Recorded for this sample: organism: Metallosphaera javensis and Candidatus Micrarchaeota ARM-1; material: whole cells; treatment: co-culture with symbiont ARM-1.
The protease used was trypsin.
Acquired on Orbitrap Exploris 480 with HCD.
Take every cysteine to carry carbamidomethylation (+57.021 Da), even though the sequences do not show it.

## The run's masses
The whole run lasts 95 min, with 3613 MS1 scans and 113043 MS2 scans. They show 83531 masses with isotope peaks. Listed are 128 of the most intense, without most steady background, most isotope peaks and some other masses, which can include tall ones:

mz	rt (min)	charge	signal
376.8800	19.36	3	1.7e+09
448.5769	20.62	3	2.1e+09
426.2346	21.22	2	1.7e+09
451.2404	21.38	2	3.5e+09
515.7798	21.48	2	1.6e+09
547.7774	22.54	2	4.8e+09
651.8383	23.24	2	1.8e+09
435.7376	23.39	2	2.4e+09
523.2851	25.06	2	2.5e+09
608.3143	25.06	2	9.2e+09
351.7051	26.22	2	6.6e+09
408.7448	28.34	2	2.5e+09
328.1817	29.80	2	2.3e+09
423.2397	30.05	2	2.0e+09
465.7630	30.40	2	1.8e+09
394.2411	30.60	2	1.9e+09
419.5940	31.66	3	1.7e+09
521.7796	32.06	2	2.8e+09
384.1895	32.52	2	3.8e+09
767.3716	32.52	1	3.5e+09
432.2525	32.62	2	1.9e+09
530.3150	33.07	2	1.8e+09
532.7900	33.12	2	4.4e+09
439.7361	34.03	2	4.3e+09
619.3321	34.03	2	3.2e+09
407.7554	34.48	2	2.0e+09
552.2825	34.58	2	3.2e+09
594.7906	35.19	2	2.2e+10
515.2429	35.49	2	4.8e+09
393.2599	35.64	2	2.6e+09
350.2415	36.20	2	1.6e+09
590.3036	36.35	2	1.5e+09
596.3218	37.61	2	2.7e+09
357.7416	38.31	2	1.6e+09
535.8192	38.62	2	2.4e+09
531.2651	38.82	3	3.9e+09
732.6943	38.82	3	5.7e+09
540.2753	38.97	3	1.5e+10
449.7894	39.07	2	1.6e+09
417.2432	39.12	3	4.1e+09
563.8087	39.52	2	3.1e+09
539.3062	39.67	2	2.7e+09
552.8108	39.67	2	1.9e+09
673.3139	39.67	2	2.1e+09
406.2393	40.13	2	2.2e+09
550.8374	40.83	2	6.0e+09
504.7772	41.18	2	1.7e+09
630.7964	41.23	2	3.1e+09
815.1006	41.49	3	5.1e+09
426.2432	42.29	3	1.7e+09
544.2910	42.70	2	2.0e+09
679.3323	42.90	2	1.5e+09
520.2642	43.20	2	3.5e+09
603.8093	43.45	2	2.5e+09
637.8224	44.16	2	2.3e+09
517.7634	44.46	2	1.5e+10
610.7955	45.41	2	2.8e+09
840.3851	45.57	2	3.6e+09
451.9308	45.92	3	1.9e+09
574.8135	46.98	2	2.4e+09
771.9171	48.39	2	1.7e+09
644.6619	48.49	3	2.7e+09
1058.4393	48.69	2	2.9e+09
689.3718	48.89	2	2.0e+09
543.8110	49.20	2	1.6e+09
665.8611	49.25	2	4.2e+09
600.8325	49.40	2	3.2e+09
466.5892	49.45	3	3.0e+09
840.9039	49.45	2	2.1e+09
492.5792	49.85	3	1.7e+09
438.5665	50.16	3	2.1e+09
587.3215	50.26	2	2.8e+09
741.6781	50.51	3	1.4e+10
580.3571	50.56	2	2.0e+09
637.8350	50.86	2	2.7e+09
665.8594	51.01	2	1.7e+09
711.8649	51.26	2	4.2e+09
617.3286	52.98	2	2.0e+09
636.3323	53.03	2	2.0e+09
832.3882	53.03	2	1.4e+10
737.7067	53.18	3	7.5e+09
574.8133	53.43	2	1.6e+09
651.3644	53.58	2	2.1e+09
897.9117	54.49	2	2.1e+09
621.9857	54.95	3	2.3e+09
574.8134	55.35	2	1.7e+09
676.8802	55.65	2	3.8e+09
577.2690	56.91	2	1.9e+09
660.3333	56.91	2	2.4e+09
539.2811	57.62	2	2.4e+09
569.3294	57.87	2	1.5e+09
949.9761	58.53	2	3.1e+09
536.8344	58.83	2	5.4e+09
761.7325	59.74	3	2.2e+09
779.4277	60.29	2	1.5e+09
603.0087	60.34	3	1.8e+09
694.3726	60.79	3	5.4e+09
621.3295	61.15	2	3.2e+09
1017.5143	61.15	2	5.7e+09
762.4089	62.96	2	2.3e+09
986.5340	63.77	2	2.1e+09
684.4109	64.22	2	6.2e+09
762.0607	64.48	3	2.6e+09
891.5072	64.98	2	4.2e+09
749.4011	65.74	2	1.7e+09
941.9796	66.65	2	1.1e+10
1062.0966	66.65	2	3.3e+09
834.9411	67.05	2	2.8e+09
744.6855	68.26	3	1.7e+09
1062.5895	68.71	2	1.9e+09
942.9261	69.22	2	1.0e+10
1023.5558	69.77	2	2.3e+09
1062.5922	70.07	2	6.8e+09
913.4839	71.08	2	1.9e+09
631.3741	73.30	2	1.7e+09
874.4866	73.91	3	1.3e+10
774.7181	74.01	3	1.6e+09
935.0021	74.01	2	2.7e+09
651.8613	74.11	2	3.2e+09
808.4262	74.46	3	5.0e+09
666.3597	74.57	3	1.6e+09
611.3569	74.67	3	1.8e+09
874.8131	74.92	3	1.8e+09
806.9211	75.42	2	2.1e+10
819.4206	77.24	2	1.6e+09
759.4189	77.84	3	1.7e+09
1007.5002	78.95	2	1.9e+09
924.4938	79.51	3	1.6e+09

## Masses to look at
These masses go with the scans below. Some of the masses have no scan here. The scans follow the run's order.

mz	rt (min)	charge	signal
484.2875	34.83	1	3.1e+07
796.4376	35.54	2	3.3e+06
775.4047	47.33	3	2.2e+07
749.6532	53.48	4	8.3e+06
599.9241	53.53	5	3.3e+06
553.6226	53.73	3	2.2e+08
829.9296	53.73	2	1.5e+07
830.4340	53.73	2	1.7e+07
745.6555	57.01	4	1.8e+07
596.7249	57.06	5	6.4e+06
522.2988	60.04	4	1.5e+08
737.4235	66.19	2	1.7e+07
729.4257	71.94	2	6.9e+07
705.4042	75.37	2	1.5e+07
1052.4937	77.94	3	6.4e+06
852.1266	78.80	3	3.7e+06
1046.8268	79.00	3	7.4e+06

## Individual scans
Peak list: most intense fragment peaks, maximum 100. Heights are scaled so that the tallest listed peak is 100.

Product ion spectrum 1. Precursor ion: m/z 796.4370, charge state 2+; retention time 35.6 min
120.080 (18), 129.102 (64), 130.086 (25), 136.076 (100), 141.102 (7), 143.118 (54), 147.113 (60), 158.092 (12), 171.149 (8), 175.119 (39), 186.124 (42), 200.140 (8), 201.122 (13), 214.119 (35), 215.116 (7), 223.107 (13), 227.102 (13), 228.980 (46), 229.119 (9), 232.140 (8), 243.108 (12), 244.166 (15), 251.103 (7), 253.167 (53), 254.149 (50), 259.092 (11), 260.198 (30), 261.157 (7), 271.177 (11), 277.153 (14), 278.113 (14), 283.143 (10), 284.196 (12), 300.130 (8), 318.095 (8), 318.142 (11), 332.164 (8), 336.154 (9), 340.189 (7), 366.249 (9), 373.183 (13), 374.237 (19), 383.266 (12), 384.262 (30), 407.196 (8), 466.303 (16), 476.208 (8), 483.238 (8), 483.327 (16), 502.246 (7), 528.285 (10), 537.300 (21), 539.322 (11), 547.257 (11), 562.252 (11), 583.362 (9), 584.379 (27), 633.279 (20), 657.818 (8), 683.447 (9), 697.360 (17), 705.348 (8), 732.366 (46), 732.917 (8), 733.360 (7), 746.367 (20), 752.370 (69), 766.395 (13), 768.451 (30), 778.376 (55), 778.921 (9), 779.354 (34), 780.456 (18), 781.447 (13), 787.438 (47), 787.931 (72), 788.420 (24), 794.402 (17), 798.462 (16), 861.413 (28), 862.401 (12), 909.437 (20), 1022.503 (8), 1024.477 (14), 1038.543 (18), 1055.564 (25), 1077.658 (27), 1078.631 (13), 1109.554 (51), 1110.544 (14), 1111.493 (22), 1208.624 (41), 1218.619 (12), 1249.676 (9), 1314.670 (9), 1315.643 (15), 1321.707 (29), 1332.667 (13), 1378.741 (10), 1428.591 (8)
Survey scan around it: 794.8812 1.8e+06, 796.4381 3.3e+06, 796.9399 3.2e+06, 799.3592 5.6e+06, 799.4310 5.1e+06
Candidates:
* QK[+14.0157]IVSIDQEYNLK | probable
Fragment matches: 129.102 -> y1-H2O; 130.086 -> y1-NH3; 136.076 -> imm Y; 147.113 -> y1; 201.122 -> internal SI; 229.119 -> internal ID; 253.167 -> b2-H2O; 254.149 -> b2-NH3; 260.198 -> y2; 271.177 -> b2; 278.113 -> internal YN; 366.249 -> b3-H2O; 374.237 -> y3; 384.262 -> b3; 466.303 -> b4-NH3; 483.327 -> b4; 528.285 -> b9++; 537.300 -> y4; 683.447 -> b6; 780.456 -> b7-H2O; 781.447 -> b7-NH3; 787.438 -> prec-H2O++; 787.931 -> prec-NH3++; 794.402 -> y6; 798.462 -> b7; 909.437 -> y7; 1022.503 -> y8; 1038.543 -> b9-NH3; 1055.564 -> b9; 1109.554 -> y9; 1208.624 -> y10; 1218.619 -> b10; 1314.670 -> b11-H2O; 1315.643 -> b11-NH3; 1321.707 -> y11; 1332.667 -> b11

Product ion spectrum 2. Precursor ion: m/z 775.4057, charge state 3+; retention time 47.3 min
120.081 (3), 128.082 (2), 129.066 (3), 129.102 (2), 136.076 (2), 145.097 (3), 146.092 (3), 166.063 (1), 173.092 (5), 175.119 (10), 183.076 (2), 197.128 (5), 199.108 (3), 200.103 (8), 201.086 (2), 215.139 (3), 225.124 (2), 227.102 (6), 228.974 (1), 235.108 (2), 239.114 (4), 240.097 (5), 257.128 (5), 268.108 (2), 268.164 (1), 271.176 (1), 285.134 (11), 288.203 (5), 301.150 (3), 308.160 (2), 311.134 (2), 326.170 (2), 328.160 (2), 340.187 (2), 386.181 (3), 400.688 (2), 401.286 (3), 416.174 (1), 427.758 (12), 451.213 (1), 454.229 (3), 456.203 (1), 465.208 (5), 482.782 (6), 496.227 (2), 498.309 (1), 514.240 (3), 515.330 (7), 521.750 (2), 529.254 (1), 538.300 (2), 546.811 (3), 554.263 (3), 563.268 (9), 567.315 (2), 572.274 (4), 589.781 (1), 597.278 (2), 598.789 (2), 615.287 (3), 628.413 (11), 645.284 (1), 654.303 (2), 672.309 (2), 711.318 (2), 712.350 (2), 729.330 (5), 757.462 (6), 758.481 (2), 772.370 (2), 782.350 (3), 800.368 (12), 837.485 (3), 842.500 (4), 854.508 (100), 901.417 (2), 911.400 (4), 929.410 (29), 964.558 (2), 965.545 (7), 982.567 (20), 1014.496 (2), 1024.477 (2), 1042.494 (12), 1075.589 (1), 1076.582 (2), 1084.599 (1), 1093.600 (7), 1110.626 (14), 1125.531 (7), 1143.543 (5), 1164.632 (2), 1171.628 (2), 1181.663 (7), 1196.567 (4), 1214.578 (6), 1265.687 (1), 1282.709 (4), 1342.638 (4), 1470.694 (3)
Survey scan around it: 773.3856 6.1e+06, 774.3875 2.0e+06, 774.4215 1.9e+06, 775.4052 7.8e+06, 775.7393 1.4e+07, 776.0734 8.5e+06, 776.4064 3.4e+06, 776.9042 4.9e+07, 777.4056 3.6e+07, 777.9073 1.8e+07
Candidates:
* FHTQTGGAELTAQQPEINIIR | confident
Fragment matches: 120.081 -> imm F; 129.066 -> internal GA; 145.097 -> internal TA-CO; 173.092 -> internal TA; 175.119 -> y1; 183.076 -> internal AE-H2O; 197.128 -> internal LT-H2O; 199.108 -> internal PE-CO; 200.103 -> internal AQ; 201.086 -> internal AE; 215.139 -> internal LT; 227.102 -> internal PE; 239.114 -> internal HT; 271.176 -> y2-NH3; 285.134 -> b2; 288.203 -> y2; 301.150 -> internal TAQ; 328.160 -> internal AQQ; 340.187 -> internal PEI; 386.181 -> b3; 400.688 -> b8++; 401.286 -> y3; 427.758 -> y7++; 454.229 -> internal PEIN; 456.203 -> b9-H2O++; 465.208 -> b9++; 482.782 -> y8-H2O++; 496.227 -> b4-H2O; 514.240 -> b4; 515.330 -> y4; 521.750 -> b10++; 546.811 -> y9-H2O++; 563.268 -> b11-H2O++; 567.315 -> internal PEINI; 572.274 -> b11++; 597.278 -> b5-H2O; 598.789 -> b12-H2O++; 615.287 -> b5; 628.413 -> y5; 654.303 -> b6-H2O; 672.309 -> b6; 711.318 -> b7-H2O; 729.330 -> b7; 757.462 -> y6; 772.370 -> a8; 782.350 -> b8-H2O; 800.368 -> b8; 837.485 -> y7-NH3; 854.508 -> y7; 901.417 -> a9; 911.400 -> b9-H2O; 929.410 -> b9; 964.558 -> y8-H2O; 965.545 -> y8-NH3; 982.567 -> y8; 1014.496 -> a10; 1024.477 -> b10-H2O; 1042.494 -> b10; 1093.600 -> y9-NH3; 1110.626 -> y9; 1125.531 -> b11-H2O; 1143.543 -> b11; 1164.632 -> y10-NH3; 1181.663 -> y10; 1196.567 -> b12-H2O; 1214.578 -> b12; 1265.687 -> y11-NH3; 1282.709 -> y11; 1342.638 -> b13; 1470.694 -> b14

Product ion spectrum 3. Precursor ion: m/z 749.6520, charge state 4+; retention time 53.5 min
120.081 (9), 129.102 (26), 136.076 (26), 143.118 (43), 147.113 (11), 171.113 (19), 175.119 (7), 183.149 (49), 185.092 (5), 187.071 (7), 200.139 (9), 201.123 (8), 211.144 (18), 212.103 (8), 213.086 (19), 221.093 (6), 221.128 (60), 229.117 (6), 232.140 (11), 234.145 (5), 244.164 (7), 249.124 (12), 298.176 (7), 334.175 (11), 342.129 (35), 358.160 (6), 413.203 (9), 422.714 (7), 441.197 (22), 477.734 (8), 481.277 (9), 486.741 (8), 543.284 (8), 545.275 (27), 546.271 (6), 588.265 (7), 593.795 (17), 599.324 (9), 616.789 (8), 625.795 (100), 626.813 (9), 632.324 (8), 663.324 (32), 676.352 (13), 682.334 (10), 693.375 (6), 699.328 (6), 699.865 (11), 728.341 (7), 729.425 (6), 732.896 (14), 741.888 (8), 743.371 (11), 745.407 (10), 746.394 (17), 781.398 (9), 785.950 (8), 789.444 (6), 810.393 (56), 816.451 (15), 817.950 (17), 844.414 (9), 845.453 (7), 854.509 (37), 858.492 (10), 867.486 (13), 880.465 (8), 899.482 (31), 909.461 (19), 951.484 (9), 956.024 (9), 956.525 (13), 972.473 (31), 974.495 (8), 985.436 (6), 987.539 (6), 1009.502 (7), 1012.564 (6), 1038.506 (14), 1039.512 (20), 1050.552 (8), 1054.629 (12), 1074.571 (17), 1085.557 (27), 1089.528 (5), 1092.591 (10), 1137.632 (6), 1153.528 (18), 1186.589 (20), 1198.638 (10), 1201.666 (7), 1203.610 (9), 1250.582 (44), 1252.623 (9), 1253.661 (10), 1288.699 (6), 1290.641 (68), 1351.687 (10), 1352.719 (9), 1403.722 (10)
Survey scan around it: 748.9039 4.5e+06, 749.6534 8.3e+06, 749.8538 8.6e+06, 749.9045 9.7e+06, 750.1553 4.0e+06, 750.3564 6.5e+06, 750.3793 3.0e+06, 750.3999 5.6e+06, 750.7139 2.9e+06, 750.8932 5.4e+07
Candidates:
* KAGGSINDTQLIYGIIVDKEVVHPGM[+15.9949]PK | confident
Fragment matches: 120.081 -> b3-H2O++; 129.102 -> y1-H2O; 136.076 -> imm Y; 147.113 -> y1; 200.139 -> b2; 244.164 -> y2; 334.175 -> internal IYG; 422.714 -> b9++; 477.734 -> b10-H2O++; 481.277 -> y5-CH4SO; 486.741 -> b10++; 543.284 -> b11++; 545.275 -> y5; 626.813 -> y11++; 676.352 -> y12++; 682.334 -> y6; 699.865 -> y26++++; 732.896 -> y13++; 743.371 -> b8; 781.398 -> y7; 785.950 -> y15-CH4SO++; 789.444 -> y14++; 817.950 -> y15++; 844.414 -> b9; 867.486 -> y16-CH4SO++; 880.465 -> y8; 899.482 -> y16++; 956.024 -> y17++; 956.525 -> y17++ isotope; 972.473 -> b10; 1009.502 -> y9; 1012.564 -> y18++; 1085.557 -> b11; 1198.638 -> b12; 1252.623 -> y11; 1351.687 -> y12

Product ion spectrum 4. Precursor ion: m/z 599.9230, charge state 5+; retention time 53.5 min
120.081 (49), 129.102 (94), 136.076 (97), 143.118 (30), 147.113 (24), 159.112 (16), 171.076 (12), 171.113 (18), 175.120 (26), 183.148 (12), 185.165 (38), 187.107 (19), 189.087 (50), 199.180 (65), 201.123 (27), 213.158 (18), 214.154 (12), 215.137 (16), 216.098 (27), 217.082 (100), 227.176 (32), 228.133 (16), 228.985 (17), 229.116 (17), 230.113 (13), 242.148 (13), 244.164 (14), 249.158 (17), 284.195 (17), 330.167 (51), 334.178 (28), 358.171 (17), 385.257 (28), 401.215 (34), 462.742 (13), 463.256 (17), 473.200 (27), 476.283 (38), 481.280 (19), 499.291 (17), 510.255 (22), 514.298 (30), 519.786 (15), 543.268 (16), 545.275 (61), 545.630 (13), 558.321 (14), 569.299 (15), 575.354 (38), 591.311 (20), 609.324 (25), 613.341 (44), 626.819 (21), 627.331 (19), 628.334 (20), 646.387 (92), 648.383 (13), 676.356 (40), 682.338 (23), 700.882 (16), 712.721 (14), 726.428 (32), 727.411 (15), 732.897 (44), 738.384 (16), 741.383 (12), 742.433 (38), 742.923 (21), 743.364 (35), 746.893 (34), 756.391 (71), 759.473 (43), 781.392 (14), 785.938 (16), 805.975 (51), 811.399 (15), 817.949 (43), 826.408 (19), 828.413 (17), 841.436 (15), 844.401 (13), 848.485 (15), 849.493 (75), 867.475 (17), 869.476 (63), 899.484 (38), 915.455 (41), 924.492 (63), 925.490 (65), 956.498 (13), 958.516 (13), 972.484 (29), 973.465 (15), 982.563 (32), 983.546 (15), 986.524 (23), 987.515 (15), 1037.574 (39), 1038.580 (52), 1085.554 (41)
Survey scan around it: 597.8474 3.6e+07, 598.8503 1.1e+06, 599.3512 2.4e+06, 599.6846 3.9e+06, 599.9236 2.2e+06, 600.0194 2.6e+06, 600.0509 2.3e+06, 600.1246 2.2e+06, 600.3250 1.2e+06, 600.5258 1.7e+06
Same neutral mass as scan 3, in a different charge state and at about the same time. The peaks in common include that scan's y5, y6, y7, y11++, y12++, y13++, y15++ and y16++.
Candidates:
* KAGGSINDTQLIYGIIVDKEVVHPGM[+15.9949]PK | confident
Fragment matches: 120.081 -> b3-H2O++; 129.102 -> y1-H2O; 136.076 -> imm Y; 147.113 -> y1; 216.098 -> y4-NH3++; 244.164 -> y2; 284.195 -> internal GII; 401.215 -> b5; 514.298 -> b6; 545.275 -> y5; 545.630 -> y15+++; 569.299 -> y10++; 591.311 -> b12-NH3++; 626.819 -> y11++; 628.334 -> b7; 676.356 -> y12++; 682.338 -> y6; 732.897 -> y13++; 743.364 -> b8; 781.392 -> y7; 817.949 -> y15++; 826.408 -> b9-H2O; 844.401 -> b9; 867.475 -> y16-CH4SO++; 899.484 -> y16++; 956.498 -> y27+++; 972.484 -> b10; 1085.554 -> b11

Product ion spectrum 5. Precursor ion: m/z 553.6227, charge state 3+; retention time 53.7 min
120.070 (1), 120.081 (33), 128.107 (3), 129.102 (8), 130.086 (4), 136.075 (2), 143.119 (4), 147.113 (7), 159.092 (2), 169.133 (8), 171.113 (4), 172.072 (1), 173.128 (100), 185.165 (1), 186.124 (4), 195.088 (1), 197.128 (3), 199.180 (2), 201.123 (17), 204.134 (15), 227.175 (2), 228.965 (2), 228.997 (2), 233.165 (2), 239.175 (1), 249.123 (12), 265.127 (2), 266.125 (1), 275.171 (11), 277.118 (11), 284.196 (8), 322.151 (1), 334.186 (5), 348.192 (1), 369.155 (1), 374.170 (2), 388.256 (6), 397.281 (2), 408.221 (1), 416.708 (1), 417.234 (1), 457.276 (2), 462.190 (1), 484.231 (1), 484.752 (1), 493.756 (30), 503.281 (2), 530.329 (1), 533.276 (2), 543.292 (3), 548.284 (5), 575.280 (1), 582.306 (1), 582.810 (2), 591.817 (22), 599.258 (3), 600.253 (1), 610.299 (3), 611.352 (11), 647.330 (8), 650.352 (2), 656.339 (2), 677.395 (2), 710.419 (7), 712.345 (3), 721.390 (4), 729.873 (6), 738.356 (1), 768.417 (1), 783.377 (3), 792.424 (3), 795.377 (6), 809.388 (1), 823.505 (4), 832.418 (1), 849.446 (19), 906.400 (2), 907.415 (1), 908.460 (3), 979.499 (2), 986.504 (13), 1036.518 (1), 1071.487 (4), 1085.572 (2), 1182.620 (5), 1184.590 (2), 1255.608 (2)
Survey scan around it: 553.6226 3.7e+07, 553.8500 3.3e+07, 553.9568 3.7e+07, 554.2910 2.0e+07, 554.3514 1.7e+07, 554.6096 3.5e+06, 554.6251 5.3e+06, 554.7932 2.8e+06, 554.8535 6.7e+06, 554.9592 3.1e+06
Candidates:
* SLFEPVHGAAFDIAGK | confident
Fragment matches: 120.081 -> imm F; 129.102 -> y1-H2O; 130.086 -> y1-NH3; 147.113 -> y1; 169.133 -> internal PV-CO; 173.128 -> a2; 186.124 -> y2-H2O; 195.088 -> internal HG; 197.128 -> internal PV; 201.123 -> b2; 204.134 -> y2; 249.123 -> internal FE-CO; 266.125 -> internal HGA; 275.171 -> y3; 277.118 -> internal FE; 334.186 -> internal PVH; 348.192 -> b3; 374.170 -> internal FEP; 388.256 -> y4; 484.752 -> y10-H2O++; 493.756 -> y10++; 503.281 -> y5; 543.292 -> y11++; 582.810 -> y12-H2O++; 591.817 -> y12++; 647.330 -> y13-H2O++; 650.352 -> y6; 656.339 -> y13++; 721.390 -> y7; 729.873 -> y14++; 792.424 -> y8; 832.418 -> y9-NH3; 849.446 -> y9; 986.504 -> y10; 1085.572 -> y11; 1182.620 -> y12

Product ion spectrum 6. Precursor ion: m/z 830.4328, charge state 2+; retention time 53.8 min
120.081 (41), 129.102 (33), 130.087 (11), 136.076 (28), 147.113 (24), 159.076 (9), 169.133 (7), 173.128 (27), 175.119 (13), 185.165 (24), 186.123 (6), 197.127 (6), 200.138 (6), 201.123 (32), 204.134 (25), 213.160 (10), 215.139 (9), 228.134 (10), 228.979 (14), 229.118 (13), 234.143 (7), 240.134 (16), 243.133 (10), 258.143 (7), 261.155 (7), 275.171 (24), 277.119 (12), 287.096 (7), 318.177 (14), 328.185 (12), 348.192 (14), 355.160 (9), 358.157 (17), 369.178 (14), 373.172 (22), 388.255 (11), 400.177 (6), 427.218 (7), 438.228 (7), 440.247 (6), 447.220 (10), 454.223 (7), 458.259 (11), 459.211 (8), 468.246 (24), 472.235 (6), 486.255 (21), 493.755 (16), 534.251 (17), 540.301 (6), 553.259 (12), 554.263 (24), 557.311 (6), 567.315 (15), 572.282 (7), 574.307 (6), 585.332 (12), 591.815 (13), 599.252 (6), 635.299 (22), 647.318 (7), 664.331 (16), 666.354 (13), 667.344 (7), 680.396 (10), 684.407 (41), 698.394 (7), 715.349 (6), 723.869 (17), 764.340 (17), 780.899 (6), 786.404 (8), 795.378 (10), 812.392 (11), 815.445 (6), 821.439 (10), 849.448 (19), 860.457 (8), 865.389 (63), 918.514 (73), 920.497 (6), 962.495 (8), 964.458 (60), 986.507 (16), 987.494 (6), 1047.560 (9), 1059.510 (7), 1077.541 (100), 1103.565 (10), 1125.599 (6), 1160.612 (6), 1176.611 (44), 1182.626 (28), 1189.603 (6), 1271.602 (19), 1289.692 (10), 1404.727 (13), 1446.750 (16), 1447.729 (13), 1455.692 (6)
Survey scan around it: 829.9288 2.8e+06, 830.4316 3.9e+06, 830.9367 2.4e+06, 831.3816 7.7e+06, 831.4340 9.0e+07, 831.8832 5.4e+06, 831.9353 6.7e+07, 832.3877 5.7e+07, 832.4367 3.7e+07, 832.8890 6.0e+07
Candidates:
* SLFEPVHGAAFDIAGK selected as M+1 | confident
Fragment matches: 120.081 -> imm F; 129.102 -> y1-H2O; 130.087 -> y1-NH3; 147.113 -> y1; 173.128 -> a2; 186.123 -> y2-H2O; 201.123 -> b2; 204.134 -> y2; 258.143 -> y3-NH3; 275.171 -> y3; 348.192 -> b3; 388.255 -> y4; 486.255 -> y5-NH3; 493.755 -> y10++; 591.815 -> y12++; 849.448 -> y9; 986.507 -> y10; 1182.626 -> y12; 1271.602 -> b12

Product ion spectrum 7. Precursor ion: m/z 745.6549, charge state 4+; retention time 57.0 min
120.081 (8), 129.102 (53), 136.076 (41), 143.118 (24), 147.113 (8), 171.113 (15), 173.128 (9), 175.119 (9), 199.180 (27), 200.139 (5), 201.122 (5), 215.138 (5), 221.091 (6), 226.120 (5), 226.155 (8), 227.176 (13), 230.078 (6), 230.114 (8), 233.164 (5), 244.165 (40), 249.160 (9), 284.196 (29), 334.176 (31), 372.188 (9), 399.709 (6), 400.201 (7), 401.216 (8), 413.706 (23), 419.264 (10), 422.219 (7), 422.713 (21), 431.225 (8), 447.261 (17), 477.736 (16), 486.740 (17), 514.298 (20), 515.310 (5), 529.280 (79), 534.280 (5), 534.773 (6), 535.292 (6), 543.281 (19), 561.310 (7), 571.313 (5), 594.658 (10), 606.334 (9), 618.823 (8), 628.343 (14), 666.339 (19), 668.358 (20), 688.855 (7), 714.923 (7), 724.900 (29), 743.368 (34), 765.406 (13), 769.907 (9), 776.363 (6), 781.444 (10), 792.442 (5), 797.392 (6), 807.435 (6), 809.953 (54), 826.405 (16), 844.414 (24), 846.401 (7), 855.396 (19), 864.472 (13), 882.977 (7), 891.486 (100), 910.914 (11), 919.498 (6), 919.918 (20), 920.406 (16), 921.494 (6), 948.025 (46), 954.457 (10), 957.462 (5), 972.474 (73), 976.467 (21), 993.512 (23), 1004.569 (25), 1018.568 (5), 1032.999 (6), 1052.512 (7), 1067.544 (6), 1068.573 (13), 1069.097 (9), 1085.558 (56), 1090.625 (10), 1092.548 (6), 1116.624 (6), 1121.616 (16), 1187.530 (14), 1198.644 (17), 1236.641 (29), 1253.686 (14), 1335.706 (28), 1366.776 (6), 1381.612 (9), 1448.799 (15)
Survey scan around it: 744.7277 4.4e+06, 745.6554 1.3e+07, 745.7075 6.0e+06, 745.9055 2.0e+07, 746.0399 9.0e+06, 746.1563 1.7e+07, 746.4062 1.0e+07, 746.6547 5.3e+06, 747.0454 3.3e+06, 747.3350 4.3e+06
Relative to scan 4, this peptide measures about 15.99 Da lighter. Shared peaks include scan 4's b6, b7, b8, b9, b10, b11, y1 and y2. Shifted by that mass, divided by the ion's charge: scan 4's y5 to 529.280, y6 to 666.339, y7 to 765.406, y10++ to 561.310, y11++ to 618.823.
Candidates:
* KAGGSINDTQLIYGIIVDKEVVHPGMPK | confident
Fragment matches: 120.081 -> b3-H2O++; 129.102 -> y1-H2O; 136.076 -> imm Y; 143.118 -> internal GI-CO; 147.113 -> y1; 171.113 -> internal GI; 173.128 -> internal SI-CO; 199.180 -> internal LI-CO; 200.139 -> b2; 201.122 -> internal SI; 221.091 -> internal YG; 226.155 -> y2-H2O; 227.176 -> internal LI; 230.078 -> internal ND; 230.114 -> internal TQ; 244.165 -> y2; 284.196 -> internal GII; 334.176 -> internal IYG; 372.188 -> b8++; 401.216 -> b5; 413.706 -> b9-H2O++; 422.713 -> b9++; 447.261 -> internal LIYG; 477.736 -> b10-H2O++; 486.740 -> b10++; 514.298 -> b6; 529.280 -> y5; 534.280 -> b11-H2O++; 534.773 -> b11-NH3++; 543.281 -> b11++; 561.310 -> y10++; 594.658 -> y16+++; 618.823 -> y11++; 628.343 -> b7; 666.339 -> y6; 668.358 -> y12++; 724.900 -> y13++; 743.368 -> b8; 765.406 -> y7; 781.444 -> y14++; 809.953 -> y15++; 826.405 -> b9-H2O; 844.414 -> b9; 864.472 -> y8; 882.977 -> y16-NH3++; 891.486 -> y16++; 921.494 -> b18-NH3++; 948.025 -> y17++; 954.457 -> b10-H2O; 972.474 -> b10; 993.512 -> y9; 1004.569 -> y18++; 1067.544 -> b11-H2O; 1085.558 -> b11; 1121.616 -> y10; 1198.644 -> b12; 1236.641 -> y11; 1335.706 -> y12; 1448.799 -> y13

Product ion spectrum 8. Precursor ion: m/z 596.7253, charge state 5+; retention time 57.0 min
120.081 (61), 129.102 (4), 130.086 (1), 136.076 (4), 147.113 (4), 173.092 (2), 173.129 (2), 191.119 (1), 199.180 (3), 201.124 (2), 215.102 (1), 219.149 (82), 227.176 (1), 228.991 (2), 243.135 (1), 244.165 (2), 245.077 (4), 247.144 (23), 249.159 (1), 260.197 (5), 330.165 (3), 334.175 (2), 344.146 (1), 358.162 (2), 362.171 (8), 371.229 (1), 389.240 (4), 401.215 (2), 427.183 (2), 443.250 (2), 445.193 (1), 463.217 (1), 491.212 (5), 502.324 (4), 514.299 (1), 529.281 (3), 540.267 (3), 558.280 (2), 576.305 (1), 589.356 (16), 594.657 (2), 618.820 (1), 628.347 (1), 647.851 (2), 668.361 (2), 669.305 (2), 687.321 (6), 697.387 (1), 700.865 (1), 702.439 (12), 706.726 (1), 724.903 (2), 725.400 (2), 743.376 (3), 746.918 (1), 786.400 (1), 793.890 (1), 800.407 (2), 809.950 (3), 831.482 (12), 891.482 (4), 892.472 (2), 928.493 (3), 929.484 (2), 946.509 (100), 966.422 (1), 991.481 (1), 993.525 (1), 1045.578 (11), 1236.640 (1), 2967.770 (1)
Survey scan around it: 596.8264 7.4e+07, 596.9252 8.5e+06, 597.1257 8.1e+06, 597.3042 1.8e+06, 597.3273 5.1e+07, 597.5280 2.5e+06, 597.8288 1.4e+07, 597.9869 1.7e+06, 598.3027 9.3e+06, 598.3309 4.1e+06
The same neutral mass as scan 7, at another charge and at about the same time. Recurring here: that scan's y9, y11, y11++, y12++, y13++, y15++, y16++ and y16+++.
Candidates:
* KAGGSINDTQLIYGIIVDKEVVHPGMPK | probable
Fragment matches: 120.081 -> b3-H2O++; 129.102 -> y1-H2O; 130.086 -> y1-NH3; 136.076 -> imm Y; 147.113 -> y1; 244.165 -> y2; 334.175 -> internal IYG; 401.215 -> b5; 514.299 -> b6; 529.281 -> y5; 594.657 -> y16+++; 618.820 -> y11++; 628.347 -> b7; 668.361 -> y12++; 700.865 -> b14-H2O++; 724.903 -> y13++; 725.400 -> y13++ isotope; 743.376 -> b8; 809.950 -> y15++; 891.482 -> y16++; 993.525 -> y9; 1236.640 -> y11

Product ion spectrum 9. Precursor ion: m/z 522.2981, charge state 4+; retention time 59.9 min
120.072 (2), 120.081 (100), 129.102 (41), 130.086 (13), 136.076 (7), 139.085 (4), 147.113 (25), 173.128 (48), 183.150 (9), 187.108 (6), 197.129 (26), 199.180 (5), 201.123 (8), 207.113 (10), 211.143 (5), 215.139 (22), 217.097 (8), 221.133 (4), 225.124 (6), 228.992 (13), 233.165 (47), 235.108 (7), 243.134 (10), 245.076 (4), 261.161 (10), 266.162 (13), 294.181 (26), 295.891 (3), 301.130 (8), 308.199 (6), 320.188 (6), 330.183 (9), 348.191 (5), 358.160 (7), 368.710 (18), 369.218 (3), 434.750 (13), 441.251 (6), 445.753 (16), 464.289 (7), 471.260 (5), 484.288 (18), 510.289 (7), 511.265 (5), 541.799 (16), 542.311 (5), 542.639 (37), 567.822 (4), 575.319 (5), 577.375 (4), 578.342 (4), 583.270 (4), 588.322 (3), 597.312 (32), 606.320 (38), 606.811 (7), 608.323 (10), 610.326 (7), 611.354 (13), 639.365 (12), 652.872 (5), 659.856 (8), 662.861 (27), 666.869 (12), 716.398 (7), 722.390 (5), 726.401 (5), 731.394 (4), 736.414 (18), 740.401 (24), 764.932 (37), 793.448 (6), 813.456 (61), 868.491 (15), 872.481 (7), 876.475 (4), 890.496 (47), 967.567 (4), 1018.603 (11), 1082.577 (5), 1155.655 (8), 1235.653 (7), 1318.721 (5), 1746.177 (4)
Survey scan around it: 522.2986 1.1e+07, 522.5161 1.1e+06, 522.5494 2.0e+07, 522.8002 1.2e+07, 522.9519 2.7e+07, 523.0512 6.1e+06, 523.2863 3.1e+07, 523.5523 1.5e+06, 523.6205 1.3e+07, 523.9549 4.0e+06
Candidates:
* IFSLPPIYHKPSELGLFK | confident
Fragment matches: 120.081 -> imm F; 129.102 -> y1-H2O; 130.086 -> y1-NH3; 136.076 -> imm Y; 147.113 -> y1; 173.128 -> internal SL-CO; 183.150 -> internal LP-CO; 201.123 -> internal SL; 207.113 -> internal FS-CO; 211.143 -> internal LP; 215.139 -> internal EL-CO; 217.097 -> internal FS-H2O; 225.124 -> internal EL-H2O; 233.165 -> a2; 235.108 -> internal FS; 243.134 -> internal EL; 261.161 -> b2; 266.162 -> internal HK; 294.181 -> y2; 301.130 -> internal YH; 308.199 -> internal LPP; 330.183 -> b3-H2O; 348.191 -> b3; 445.753 -> y8++; 464.289 -> y4; 471.260 -> internal PPIY; 510.289 -> y13+++; 511.265 -> internal PIYH; 542.311 -> internal IYHK; 542.639 -> y14+++; 577.375 -> y5; 608.323 -> internal PPIYH; 639.365 -> internal PIYHK; 659.856 -> y11++; 716.398 -> y12++; 736.414 -> internal PPIYHK; 764.932 -> y13++; 793.448 -> y7; 813.456 -> y14++; 872.481 -> y8-H2O; 890.496 -> y8; 1018.603 -> y9; 1155.655 -> y10; 1318.721 -> y11

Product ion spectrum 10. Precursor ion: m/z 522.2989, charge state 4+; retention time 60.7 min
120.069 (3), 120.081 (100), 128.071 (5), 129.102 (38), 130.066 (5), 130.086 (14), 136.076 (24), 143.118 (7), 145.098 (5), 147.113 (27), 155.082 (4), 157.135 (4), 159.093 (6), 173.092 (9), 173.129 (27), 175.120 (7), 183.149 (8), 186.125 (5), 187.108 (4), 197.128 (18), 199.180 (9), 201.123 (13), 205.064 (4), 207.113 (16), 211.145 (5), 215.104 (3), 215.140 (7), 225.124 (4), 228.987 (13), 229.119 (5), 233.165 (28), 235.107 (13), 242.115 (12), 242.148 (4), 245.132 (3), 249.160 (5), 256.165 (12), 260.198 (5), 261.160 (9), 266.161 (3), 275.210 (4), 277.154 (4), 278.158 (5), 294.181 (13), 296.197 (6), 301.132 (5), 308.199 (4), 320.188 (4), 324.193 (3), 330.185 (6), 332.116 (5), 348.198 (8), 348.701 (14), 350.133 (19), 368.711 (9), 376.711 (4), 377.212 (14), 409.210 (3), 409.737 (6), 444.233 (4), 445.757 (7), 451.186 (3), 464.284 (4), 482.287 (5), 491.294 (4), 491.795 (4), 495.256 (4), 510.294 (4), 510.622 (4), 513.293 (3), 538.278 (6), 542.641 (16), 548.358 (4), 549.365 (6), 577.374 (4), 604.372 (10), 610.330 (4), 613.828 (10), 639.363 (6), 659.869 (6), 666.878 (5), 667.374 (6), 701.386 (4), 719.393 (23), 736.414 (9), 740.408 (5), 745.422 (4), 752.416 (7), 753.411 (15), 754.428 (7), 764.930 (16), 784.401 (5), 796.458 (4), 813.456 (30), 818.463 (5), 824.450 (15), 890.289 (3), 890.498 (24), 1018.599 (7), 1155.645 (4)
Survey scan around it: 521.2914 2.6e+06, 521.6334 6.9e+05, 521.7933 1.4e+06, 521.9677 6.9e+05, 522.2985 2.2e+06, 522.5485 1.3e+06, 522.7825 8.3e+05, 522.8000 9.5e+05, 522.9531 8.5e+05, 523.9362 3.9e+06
Same precursor as scan 9. Shared peaks include scan 9's y8++, y9, y10, y11++, y13++, y13+++, y14++ and y14+++.
Candidates:
* IFSLPPIYHKPSELGLFK | confident
Fragment matches: 120.081 -> imm F; 129.102 -> y1-H2O; 130.086 -> y1-NH3; 136.076 -> imm Y; 147.113 -> y1; 233.165 -> a2; 261.160 -> b2; 277.154 -> y2-NH3; 294.181 -> y2; 308.199 -> internal LPP; 330.185 -> b3-H2O; 348.198 -> b3; 445.757 -> y8++; 464.284 -> y4; 510.294 -> y13+++; 542.641 -> y14+++; 577.374 -> y5; 639.363 -> internal PIYHK; 659.869 -> y11++; 736.414 -> internal PPIYHK; 764.930 -> y13++; 813.456 -> y14++; 890.498 -> y8; 1018.599 -> y9; 1155.645 -> y10

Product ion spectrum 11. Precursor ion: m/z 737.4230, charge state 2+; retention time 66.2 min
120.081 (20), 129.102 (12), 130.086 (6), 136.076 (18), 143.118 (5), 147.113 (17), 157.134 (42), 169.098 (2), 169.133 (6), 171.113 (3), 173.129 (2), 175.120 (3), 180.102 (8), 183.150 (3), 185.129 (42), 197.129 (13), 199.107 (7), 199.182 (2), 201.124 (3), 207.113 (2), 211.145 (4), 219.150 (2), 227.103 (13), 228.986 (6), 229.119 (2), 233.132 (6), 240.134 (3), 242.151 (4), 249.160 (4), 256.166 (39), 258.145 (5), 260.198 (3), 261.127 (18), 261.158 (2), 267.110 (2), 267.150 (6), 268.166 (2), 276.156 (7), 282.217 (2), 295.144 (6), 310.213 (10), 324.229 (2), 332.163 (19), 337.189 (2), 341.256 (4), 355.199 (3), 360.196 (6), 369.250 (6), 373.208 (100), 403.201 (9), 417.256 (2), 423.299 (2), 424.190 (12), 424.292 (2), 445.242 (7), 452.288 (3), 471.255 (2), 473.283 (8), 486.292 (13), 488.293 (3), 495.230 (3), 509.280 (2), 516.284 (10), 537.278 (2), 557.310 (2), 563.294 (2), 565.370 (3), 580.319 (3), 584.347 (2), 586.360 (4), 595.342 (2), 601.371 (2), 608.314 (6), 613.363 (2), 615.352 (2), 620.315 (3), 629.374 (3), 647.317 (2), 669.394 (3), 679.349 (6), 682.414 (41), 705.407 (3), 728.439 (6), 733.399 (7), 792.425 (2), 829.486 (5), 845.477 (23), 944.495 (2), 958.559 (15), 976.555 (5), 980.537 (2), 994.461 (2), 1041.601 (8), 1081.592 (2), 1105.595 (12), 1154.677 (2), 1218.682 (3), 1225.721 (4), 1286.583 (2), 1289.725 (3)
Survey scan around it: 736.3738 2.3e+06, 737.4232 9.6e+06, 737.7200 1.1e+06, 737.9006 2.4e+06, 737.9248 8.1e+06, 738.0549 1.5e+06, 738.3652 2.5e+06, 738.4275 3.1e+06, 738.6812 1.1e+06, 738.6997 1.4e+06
Candidates:
* AIALM[+15.9949]LYPVIPEK | confident
Fragment matches: 129.102 -> y1-H2O; 130.086 -> y1-NH3; 136.076 -> imm Y; 147.113 -> y1; 157.134 -> a2; 169.133 -> internal PV-CO; 183.150 -> internal IP-CO; 185.129 -> b2; 197.129 -> internal PV; 199.107 -> internal PE-CO; 211.145 -> internal IP; 227.103 -> internal PE; 233.132 -> internal LM[+15.9949]-CO; 256.166 -> b3; 258.145 -> y2-H2O; 261.127 -> internal LM[+15.9949]; 276.156 -> y2; 310.213 -> internal PVI; 332.163 -> internal ALM[+15.9949]; 341.256 -> a4; 355.199 -> y3-H2O; 369.250 -> b4; 373.208 -> y3; 424.190 -> internal M[+15.9949]LY; 452.288 -> b5-CH4SO; 486.292 -> y4; 488.293 -> a5; 516.284 -> b5; 537.278 -> internal LM[+15.9949]LY; 565.370 -> b6-CH4SO; 601.371 -> a6; 629.374 -> b6; 682.414 -> y6; 728.439 -> b7-CH4SO; 845.477 -> y7; 958.559 -> y8; 1041.601 -> y9-CH4SO; 1105.595 -> y9; 1154.677 -> y10-CH4SO; 1218.682 -> y10; 1225.721 -> y11-CH4SO; 1289.725 -> y11

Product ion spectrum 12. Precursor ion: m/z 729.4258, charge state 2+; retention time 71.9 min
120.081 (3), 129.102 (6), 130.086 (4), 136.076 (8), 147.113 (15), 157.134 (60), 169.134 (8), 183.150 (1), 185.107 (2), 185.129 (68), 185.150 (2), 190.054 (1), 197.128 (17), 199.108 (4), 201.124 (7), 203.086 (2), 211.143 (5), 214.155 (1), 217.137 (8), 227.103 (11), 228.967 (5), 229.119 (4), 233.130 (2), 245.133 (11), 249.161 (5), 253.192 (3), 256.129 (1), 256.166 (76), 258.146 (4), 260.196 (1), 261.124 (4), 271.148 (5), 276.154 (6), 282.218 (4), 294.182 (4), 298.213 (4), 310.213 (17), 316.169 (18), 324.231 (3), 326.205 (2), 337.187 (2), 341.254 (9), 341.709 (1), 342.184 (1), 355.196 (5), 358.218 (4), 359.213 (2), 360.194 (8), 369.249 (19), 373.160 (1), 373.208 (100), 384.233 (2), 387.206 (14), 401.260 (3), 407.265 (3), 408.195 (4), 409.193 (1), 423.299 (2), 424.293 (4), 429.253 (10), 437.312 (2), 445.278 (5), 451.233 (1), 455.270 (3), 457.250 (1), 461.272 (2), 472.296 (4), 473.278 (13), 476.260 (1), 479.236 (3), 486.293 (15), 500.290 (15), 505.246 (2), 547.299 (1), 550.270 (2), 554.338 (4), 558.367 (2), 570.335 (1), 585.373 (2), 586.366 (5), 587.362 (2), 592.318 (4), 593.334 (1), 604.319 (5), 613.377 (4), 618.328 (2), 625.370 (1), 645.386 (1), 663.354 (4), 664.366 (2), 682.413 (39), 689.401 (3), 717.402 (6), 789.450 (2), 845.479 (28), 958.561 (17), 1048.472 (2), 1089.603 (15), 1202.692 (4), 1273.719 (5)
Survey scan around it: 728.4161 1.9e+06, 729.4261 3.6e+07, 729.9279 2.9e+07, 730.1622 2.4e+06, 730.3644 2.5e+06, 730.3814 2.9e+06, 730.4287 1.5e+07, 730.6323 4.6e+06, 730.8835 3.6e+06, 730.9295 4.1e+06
Compared with scan 11, this peptide measures about 15.99 Da lighter. Recurring here: that scan's b4, y1, y2, y3, y4, y6, y7 and y8. Moved by the same mass: that scan's b5 to 500.290, b6 to 613.377, y9 to 1089.603, y10 to 1202.692, y11 to 1273.719.
Candidates:
* AIALMLYPVIPEK | confident
Fragment matches: 129.102 -> y1-H2O; 130.086 -> y1-NH3; 136.076 -> imm Y; 147.113 -> y1; 157.134 -> a2; 169.134 -> internal PV-CO; 183.150 -> internal IP-CO; 185.129 -> b2; 197.128 -> internal PV; 199.108 -> internal PE-CO; 211.143 -> internal IP; 217.137 -> internal LM-CO; 227.103 -> internal PE; 233.130 -> internal YP-CO; 245.133 -> internal LM; 256.166 -> b3; 258.146 -> y2-H2O; 261.124 -> internal YP; 276.154 -> y2; 298.213 -> internal IAL; 310.213 -> internal PVI; 316.169 -> internal ALM; 341.254 -> a4; 341.709 -> y6++; 355.196 -> y3-H2O; 358.218 -> internal LML; 360.194 -> internal YPV; 369.249 -> b4; 373.208 -> y3; 407.265 -> internal PVIP; 408.195 -> internal MLY; 429.253 -> internal IALM; 472.296 -> a5; 473.278 -> internal LYPV; 486.293 -> y4; 500.290 -> b5; 505.246 -> internal MLYP; 593.334 -> y10-NH3++; 613.377 -> b6; 682.413 -> y6; 845.479 -> y7; 958.561 -> y8; 1089.603 -> y9; 1202.692 -> y10; 1273.719 -> y11

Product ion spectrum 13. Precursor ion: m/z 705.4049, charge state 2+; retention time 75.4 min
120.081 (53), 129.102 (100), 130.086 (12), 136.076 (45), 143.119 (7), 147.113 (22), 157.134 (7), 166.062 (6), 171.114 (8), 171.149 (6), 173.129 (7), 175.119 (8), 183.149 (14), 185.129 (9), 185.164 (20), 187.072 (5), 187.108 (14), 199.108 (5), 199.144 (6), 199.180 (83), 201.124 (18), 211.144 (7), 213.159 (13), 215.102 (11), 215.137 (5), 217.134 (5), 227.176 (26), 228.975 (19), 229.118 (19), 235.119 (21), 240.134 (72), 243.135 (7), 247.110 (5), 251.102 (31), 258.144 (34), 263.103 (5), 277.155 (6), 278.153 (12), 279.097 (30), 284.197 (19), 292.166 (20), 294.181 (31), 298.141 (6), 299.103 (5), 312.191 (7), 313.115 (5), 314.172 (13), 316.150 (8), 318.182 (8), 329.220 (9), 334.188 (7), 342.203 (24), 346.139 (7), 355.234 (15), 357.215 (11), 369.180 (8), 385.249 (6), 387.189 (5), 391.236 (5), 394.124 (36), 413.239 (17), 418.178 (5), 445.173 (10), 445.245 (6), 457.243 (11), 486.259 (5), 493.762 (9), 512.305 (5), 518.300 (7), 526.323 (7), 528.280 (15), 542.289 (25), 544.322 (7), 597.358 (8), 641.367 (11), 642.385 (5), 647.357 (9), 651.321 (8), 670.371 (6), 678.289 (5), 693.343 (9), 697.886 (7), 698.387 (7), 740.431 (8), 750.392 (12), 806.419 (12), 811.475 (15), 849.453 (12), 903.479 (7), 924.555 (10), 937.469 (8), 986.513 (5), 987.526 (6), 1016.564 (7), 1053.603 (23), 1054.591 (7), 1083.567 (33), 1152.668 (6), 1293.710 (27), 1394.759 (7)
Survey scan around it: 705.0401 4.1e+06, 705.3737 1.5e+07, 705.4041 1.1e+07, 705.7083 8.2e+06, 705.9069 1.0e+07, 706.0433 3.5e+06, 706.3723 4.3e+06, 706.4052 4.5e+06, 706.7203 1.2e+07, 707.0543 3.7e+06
Candidates:
* GSLVEIAVIAYKF | confident
Fragment matches: 120.081 -> imm F; 136.076 -> imm Y; 240.134 -> b3-H2O; 258.144 -> b3; 277.155 -> y2-NH3; 284.197 -> internal IAV; 294.181 -> y2; 314.172 -> internal EIA; 329.220 -> a4; 342.203 -> internal LVE; 355.234 -> internal AVIA; 357.215 -> b4; 413.239 -> internal VEIA; 457.243 -> y3; 486.259 -> b5; 518.300 -> y9-H2O++; 528.280 -> y4; 641.367 -> y5; 642.385 -> a7; 670.371 -> b7; 740.431 -> y6; 811.475 -> y7; 924.555 -> y8; 1053.603 -> y9; 1152.668 -> y10

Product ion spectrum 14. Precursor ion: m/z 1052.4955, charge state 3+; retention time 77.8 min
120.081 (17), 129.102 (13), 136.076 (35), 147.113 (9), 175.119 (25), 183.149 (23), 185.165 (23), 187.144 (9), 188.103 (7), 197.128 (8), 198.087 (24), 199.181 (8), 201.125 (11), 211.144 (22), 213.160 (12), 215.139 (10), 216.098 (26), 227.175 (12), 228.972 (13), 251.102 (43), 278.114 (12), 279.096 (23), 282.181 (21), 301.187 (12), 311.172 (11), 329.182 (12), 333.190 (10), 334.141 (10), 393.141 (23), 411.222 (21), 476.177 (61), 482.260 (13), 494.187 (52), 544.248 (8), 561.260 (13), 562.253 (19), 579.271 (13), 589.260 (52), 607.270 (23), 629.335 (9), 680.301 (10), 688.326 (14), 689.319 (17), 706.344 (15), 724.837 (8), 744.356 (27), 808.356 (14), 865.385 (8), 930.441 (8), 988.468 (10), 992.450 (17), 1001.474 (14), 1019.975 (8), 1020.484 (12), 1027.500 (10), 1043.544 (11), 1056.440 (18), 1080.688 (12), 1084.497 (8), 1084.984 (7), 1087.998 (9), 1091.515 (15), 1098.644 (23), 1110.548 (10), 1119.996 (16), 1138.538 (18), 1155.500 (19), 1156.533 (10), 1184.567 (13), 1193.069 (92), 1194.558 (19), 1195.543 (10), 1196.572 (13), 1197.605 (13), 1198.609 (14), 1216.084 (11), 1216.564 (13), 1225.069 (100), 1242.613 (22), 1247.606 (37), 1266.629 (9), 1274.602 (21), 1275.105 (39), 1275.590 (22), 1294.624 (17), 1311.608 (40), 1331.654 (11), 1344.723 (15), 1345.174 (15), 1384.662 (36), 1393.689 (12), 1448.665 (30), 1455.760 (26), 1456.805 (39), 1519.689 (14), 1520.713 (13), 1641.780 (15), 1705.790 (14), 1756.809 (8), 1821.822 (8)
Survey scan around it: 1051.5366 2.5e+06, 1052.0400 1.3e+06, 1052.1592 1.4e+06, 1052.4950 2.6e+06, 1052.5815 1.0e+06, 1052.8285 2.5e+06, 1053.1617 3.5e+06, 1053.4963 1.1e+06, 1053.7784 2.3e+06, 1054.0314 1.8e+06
Candidates:
* DYNTLVPIAEAFDWGHGVITM[+15.9949]GASMESAR selected as M+1 | confident
Fragment matches: 120.081 -> imm F; 136.076 -> imm Y; 175.119 -> y1; 198.087 -> internal GAS-H2O; 216.098 -> internal GAS; 251.102 -> a2; 279.096 -> b2; 282.181 -> internal PIA; 311.172 -> internal NTL-H2O; 329.182 -> internal NTL; 333.190 -> y3; 334.141 -> internal AFD; 393.141 -> b3; 411.222 -> internal PIAE; 476.177 -> b4-H2O; 482.260 -> internal PIAEA; 494.187 -> b4; 589.260 -> b5-H2O; 607.270 -> b5; 680.301 -> y6; 688.326 -> b6-H2O; 689.319 -> b6-NH3; 706.344 -> b6; 808.356 -> y8; 992.450 -> y10-CH4SO; 1019.975 -> y19++; 1020.484 -> y19++ isotope; 1056.440 -> y10; 1084.497 -> y20++; 1087.998 -> y21-CH4SO++; 1091.515 -> b20-H2O++; 1119.996 -> y21++; 1193.069 -> y23-CH4SO++; 1216.084 -> y23-H2O++; 1216.564 -> y23-NH3++; 1225.069 -> y23++; 1274.602 -> y24++; 1275.105 -> y24++ isotope; 1519.689 -> y15; 1641.780 -> y16-CH4SO; 1705.790 -> y16; 1756.809 -> y17-CH4SO

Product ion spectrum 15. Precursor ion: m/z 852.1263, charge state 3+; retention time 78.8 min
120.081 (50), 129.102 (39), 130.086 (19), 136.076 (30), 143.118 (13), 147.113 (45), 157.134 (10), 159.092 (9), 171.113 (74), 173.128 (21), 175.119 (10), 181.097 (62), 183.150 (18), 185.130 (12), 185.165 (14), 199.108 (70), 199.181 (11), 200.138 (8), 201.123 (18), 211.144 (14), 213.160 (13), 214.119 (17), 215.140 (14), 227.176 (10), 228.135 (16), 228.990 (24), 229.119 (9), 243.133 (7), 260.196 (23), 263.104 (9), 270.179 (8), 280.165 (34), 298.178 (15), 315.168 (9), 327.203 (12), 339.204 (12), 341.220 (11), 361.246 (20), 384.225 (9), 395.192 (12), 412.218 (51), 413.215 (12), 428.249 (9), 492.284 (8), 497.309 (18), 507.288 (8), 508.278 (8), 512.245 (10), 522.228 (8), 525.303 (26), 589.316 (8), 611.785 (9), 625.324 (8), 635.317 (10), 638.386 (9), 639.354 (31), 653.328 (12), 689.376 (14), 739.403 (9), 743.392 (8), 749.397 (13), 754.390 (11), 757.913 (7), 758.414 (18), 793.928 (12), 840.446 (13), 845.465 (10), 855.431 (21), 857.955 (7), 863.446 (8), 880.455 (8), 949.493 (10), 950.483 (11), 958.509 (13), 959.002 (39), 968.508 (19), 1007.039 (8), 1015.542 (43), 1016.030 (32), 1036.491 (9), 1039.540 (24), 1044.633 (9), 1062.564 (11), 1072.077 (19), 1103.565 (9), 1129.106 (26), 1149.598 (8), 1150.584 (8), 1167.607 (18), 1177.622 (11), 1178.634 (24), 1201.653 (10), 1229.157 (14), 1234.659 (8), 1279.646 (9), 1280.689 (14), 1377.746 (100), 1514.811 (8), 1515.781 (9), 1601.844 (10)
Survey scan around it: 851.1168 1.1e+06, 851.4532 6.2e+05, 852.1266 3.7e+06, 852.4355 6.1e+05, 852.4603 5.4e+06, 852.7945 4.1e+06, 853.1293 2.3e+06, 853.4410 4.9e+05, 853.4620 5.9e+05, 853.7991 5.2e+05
Candidates:
* PTVNLLSDLSHPLQAITDFMTIK | confident
Fragment matches: 120.081 -> imm F; 129.102 -> y1-H2O; 130.086 -> y1-NH3; 147.113 -> y1; 157.134 -> internal AI-CO; 171.113 -> a2; 173.128 -> internal TV-CO; 181.097 -> b2-H2O; 183.150 -> internal PL-CO; 185.130 -> internal AI; 199.108 -> b2; 199.181 -> internal LL-CO; 200.138 -> internal NL-CO; 201.123 -> internal TV; 211.144 -> internal PL; 214.119 -> internal VN; 215.140 -> internal IT; 227.176 -> internal LL; 228.135 -> internal NL; 229.119 -> internal DL; 260.196 -> y2; 263.104 -> internal DF; 270.179 -> a3; 280.165 -> b3-H2O; 298.178 -> b3; 315.168 -> internal TVN; 327.203 -> internal VNL; 339.204 -> internal PLQ; 341.220 -> internal NLL; 361.246 -> y3; 384.225 -> a4; 395.192 -> b4-NH3; 412.218 -> b4; 428.249 -> internal TVNL; 492.284 -> y4; 497.309 -> a5; 507.288 -> b5-H2O; 508.278 -> b5-NH3; 525.303 -> b5; 589.316 -> b11++; 638.386 -> b6; 639.354 -> y5; 689.376 -> y12++; 749.397 -> b14-H2O++; 754.390 -> y6; 757.913 -> y13++; 758.414 -> b14++; 793.928 -> b15++; 840.446 -> b8; 855.431 -> y7; 857.955 -> y15++; 949.493 -> b18-H2O++; 958.509 -> b18++; 959.002 -> y17++; 968.508 -> y8; 1007.039 -> y18-NH3++; 1015.542 -> y18++; 1039.540 -> y9; 1072.077 -> y19++; 1129.106 -> y20++; 1149.598 -> y10-H2O; 1150.584 -> y10-NH3; 1167.607 -> y10; 1177.622 -> b11; 1178.634 -> y21++; 1229.157 -> y22++; 1280.689 -> y11; 1377.746 -> y12; 1514.811 -> y13; 1601.844 -> y14

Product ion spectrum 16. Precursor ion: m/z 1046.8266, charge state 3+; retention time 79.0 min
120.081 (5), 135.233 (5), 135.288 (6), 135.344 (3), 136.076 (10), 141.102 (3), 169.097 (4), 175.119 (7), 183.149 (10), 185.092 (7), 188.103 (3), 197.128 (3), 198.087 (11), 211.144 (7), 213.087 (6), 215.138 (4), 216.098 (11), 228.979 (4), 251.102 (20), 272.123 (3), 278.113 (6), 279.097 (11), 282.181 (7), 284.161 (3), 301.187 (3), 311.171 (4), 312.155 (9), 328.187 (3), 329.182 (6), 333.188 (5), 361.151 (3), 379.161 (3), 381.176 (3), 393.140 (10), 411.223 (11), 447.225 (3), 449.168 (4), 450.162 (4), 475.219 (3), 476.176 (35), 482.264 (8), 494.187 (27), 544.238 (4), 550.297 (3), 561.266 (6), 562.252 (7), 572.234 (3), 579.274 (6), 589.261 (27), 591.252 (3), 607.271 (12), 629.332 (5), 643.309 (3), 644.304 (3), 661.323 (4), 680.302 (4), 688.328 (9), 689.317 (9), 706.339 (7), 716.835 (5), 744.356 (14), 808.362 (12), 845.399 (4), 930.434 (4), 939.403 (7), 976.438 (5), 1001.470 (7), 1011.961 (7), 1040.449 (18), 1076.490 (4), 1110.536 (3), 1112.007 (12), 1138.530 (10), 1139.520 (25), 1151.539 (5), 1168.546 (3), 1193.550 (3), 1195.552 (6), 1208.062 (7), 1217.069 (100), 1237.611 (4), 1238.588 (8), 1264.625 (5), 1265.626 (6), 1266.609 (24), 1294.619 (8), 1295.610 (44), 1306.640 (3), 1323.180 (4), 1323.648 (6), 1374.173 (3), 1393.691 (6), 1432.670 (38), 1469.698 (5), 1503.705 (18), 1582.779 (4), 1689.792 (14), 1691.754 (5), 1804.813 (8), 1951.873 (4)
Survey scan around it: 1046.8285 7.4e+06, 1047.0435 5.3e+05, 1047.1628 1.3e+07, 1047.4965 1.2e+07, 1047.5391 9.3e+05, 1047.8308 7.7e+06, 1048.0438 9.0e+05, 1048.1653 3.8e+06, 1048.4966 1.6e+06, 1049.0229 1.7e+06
Candidates:
* DYNTLVPIAEAFDWGHGVITMGASMESAR | probable
Fragment matches: 120.081 -> imm F; 136.076 -> imm Y; 175.119 -> y1; 183.149 -> internal PI-CO; 188.103 -> internal NT-CO; 197.128 -> internal VP; 198.087 -> internal NT-H2O; 211.144 -> internal PI; 215.138 -> internal TL; 216.098 -> internal NT; 251.102 -> a2; 272.123 -> internal AEA; 278.113 -> internal YN; 279.097 -> b2; 282.181 -> internal PIA; 311.171 -> internal NTL-H2O; 329.182 -> internal NTL; 333.188 -> y3; 361.151 -> internal TMGA; 379.161 -> internal YNT; 393.140 -> b3; 411.223 -> internal PIAE; 476.176 -> b4-H2O; 482.264 -> internal PIAEA; 494.187 -> b4; 579.274 -> a5; 589.261 -> b5-H2O; 607.271 -> b5; 629.332 -> internal PIAEAF; 680.302 -> y6; 688.328 -> b6-H2O; 689.317 -> b6-NH3; 706.339 -> b6; 808.362 -> y8; 845.399 -> y16++; 939.403 -> y9; 976.438 -> y18++; 1011.961 -> y19++; 1040.449 -> y10; 1076.490 -> y20++; 1112.007 -> y21++; 1168.546 -> y22++; 1208.062 -> y23-H2O++; 1217.069 -> y23++; 1266.609 -> y24++; 1432.670 -> b13-NH3; 1503.705 -> y15; 1689.792 -> y16; 1804.813 -> y17; 1951.873 -> y18

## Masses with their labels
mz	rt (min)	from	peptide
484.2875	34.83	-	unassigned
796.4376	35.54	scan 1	QK[+14.0157]IVSIDQEYNLK
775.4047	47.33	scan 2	FHTQTGGAELTAQQPEINIIR
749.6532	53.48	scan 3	KAGGSINDTQLIYGIIVDKEVVHPGM[+15.9949]PK
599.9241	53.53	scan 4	KAGGSINDTQLIYGIIVDKEVVHPGM[+15.9949]PK
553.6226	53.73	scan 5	SLFEPVHGAAFDIAGK
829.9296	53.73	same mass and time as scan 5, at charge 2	SLFEPVHGAAFDIAGK
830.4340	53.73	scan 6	SLFEPVHGAAFDIAGK selected as M+1
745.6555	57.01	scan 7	KAGGSINDTQLIYGIIVDKEVVHPGMPK
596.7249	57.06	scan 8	KAGGSINDTQLIYGIIVDKEVVHPGMPK
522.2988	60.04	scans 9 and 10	IFSLPPIYHKPSELGLFK
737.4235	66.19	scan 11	AIALM[+15.9949]LYPVIPEK
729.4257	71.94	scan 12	AIALMLYPVIPEK
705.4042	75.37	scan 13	GSLVEIAVIAYKF
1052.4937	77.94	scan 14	DYNTLVPIAEAFDWGHGVITM[+15.9949]GASMESAR selected as M+1
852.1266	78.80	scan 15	PTVNLLSDLSHPLQAITDFMTIK
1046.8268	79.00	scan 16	DYNTLVPIAEAFDWGHGVITMGASMESAR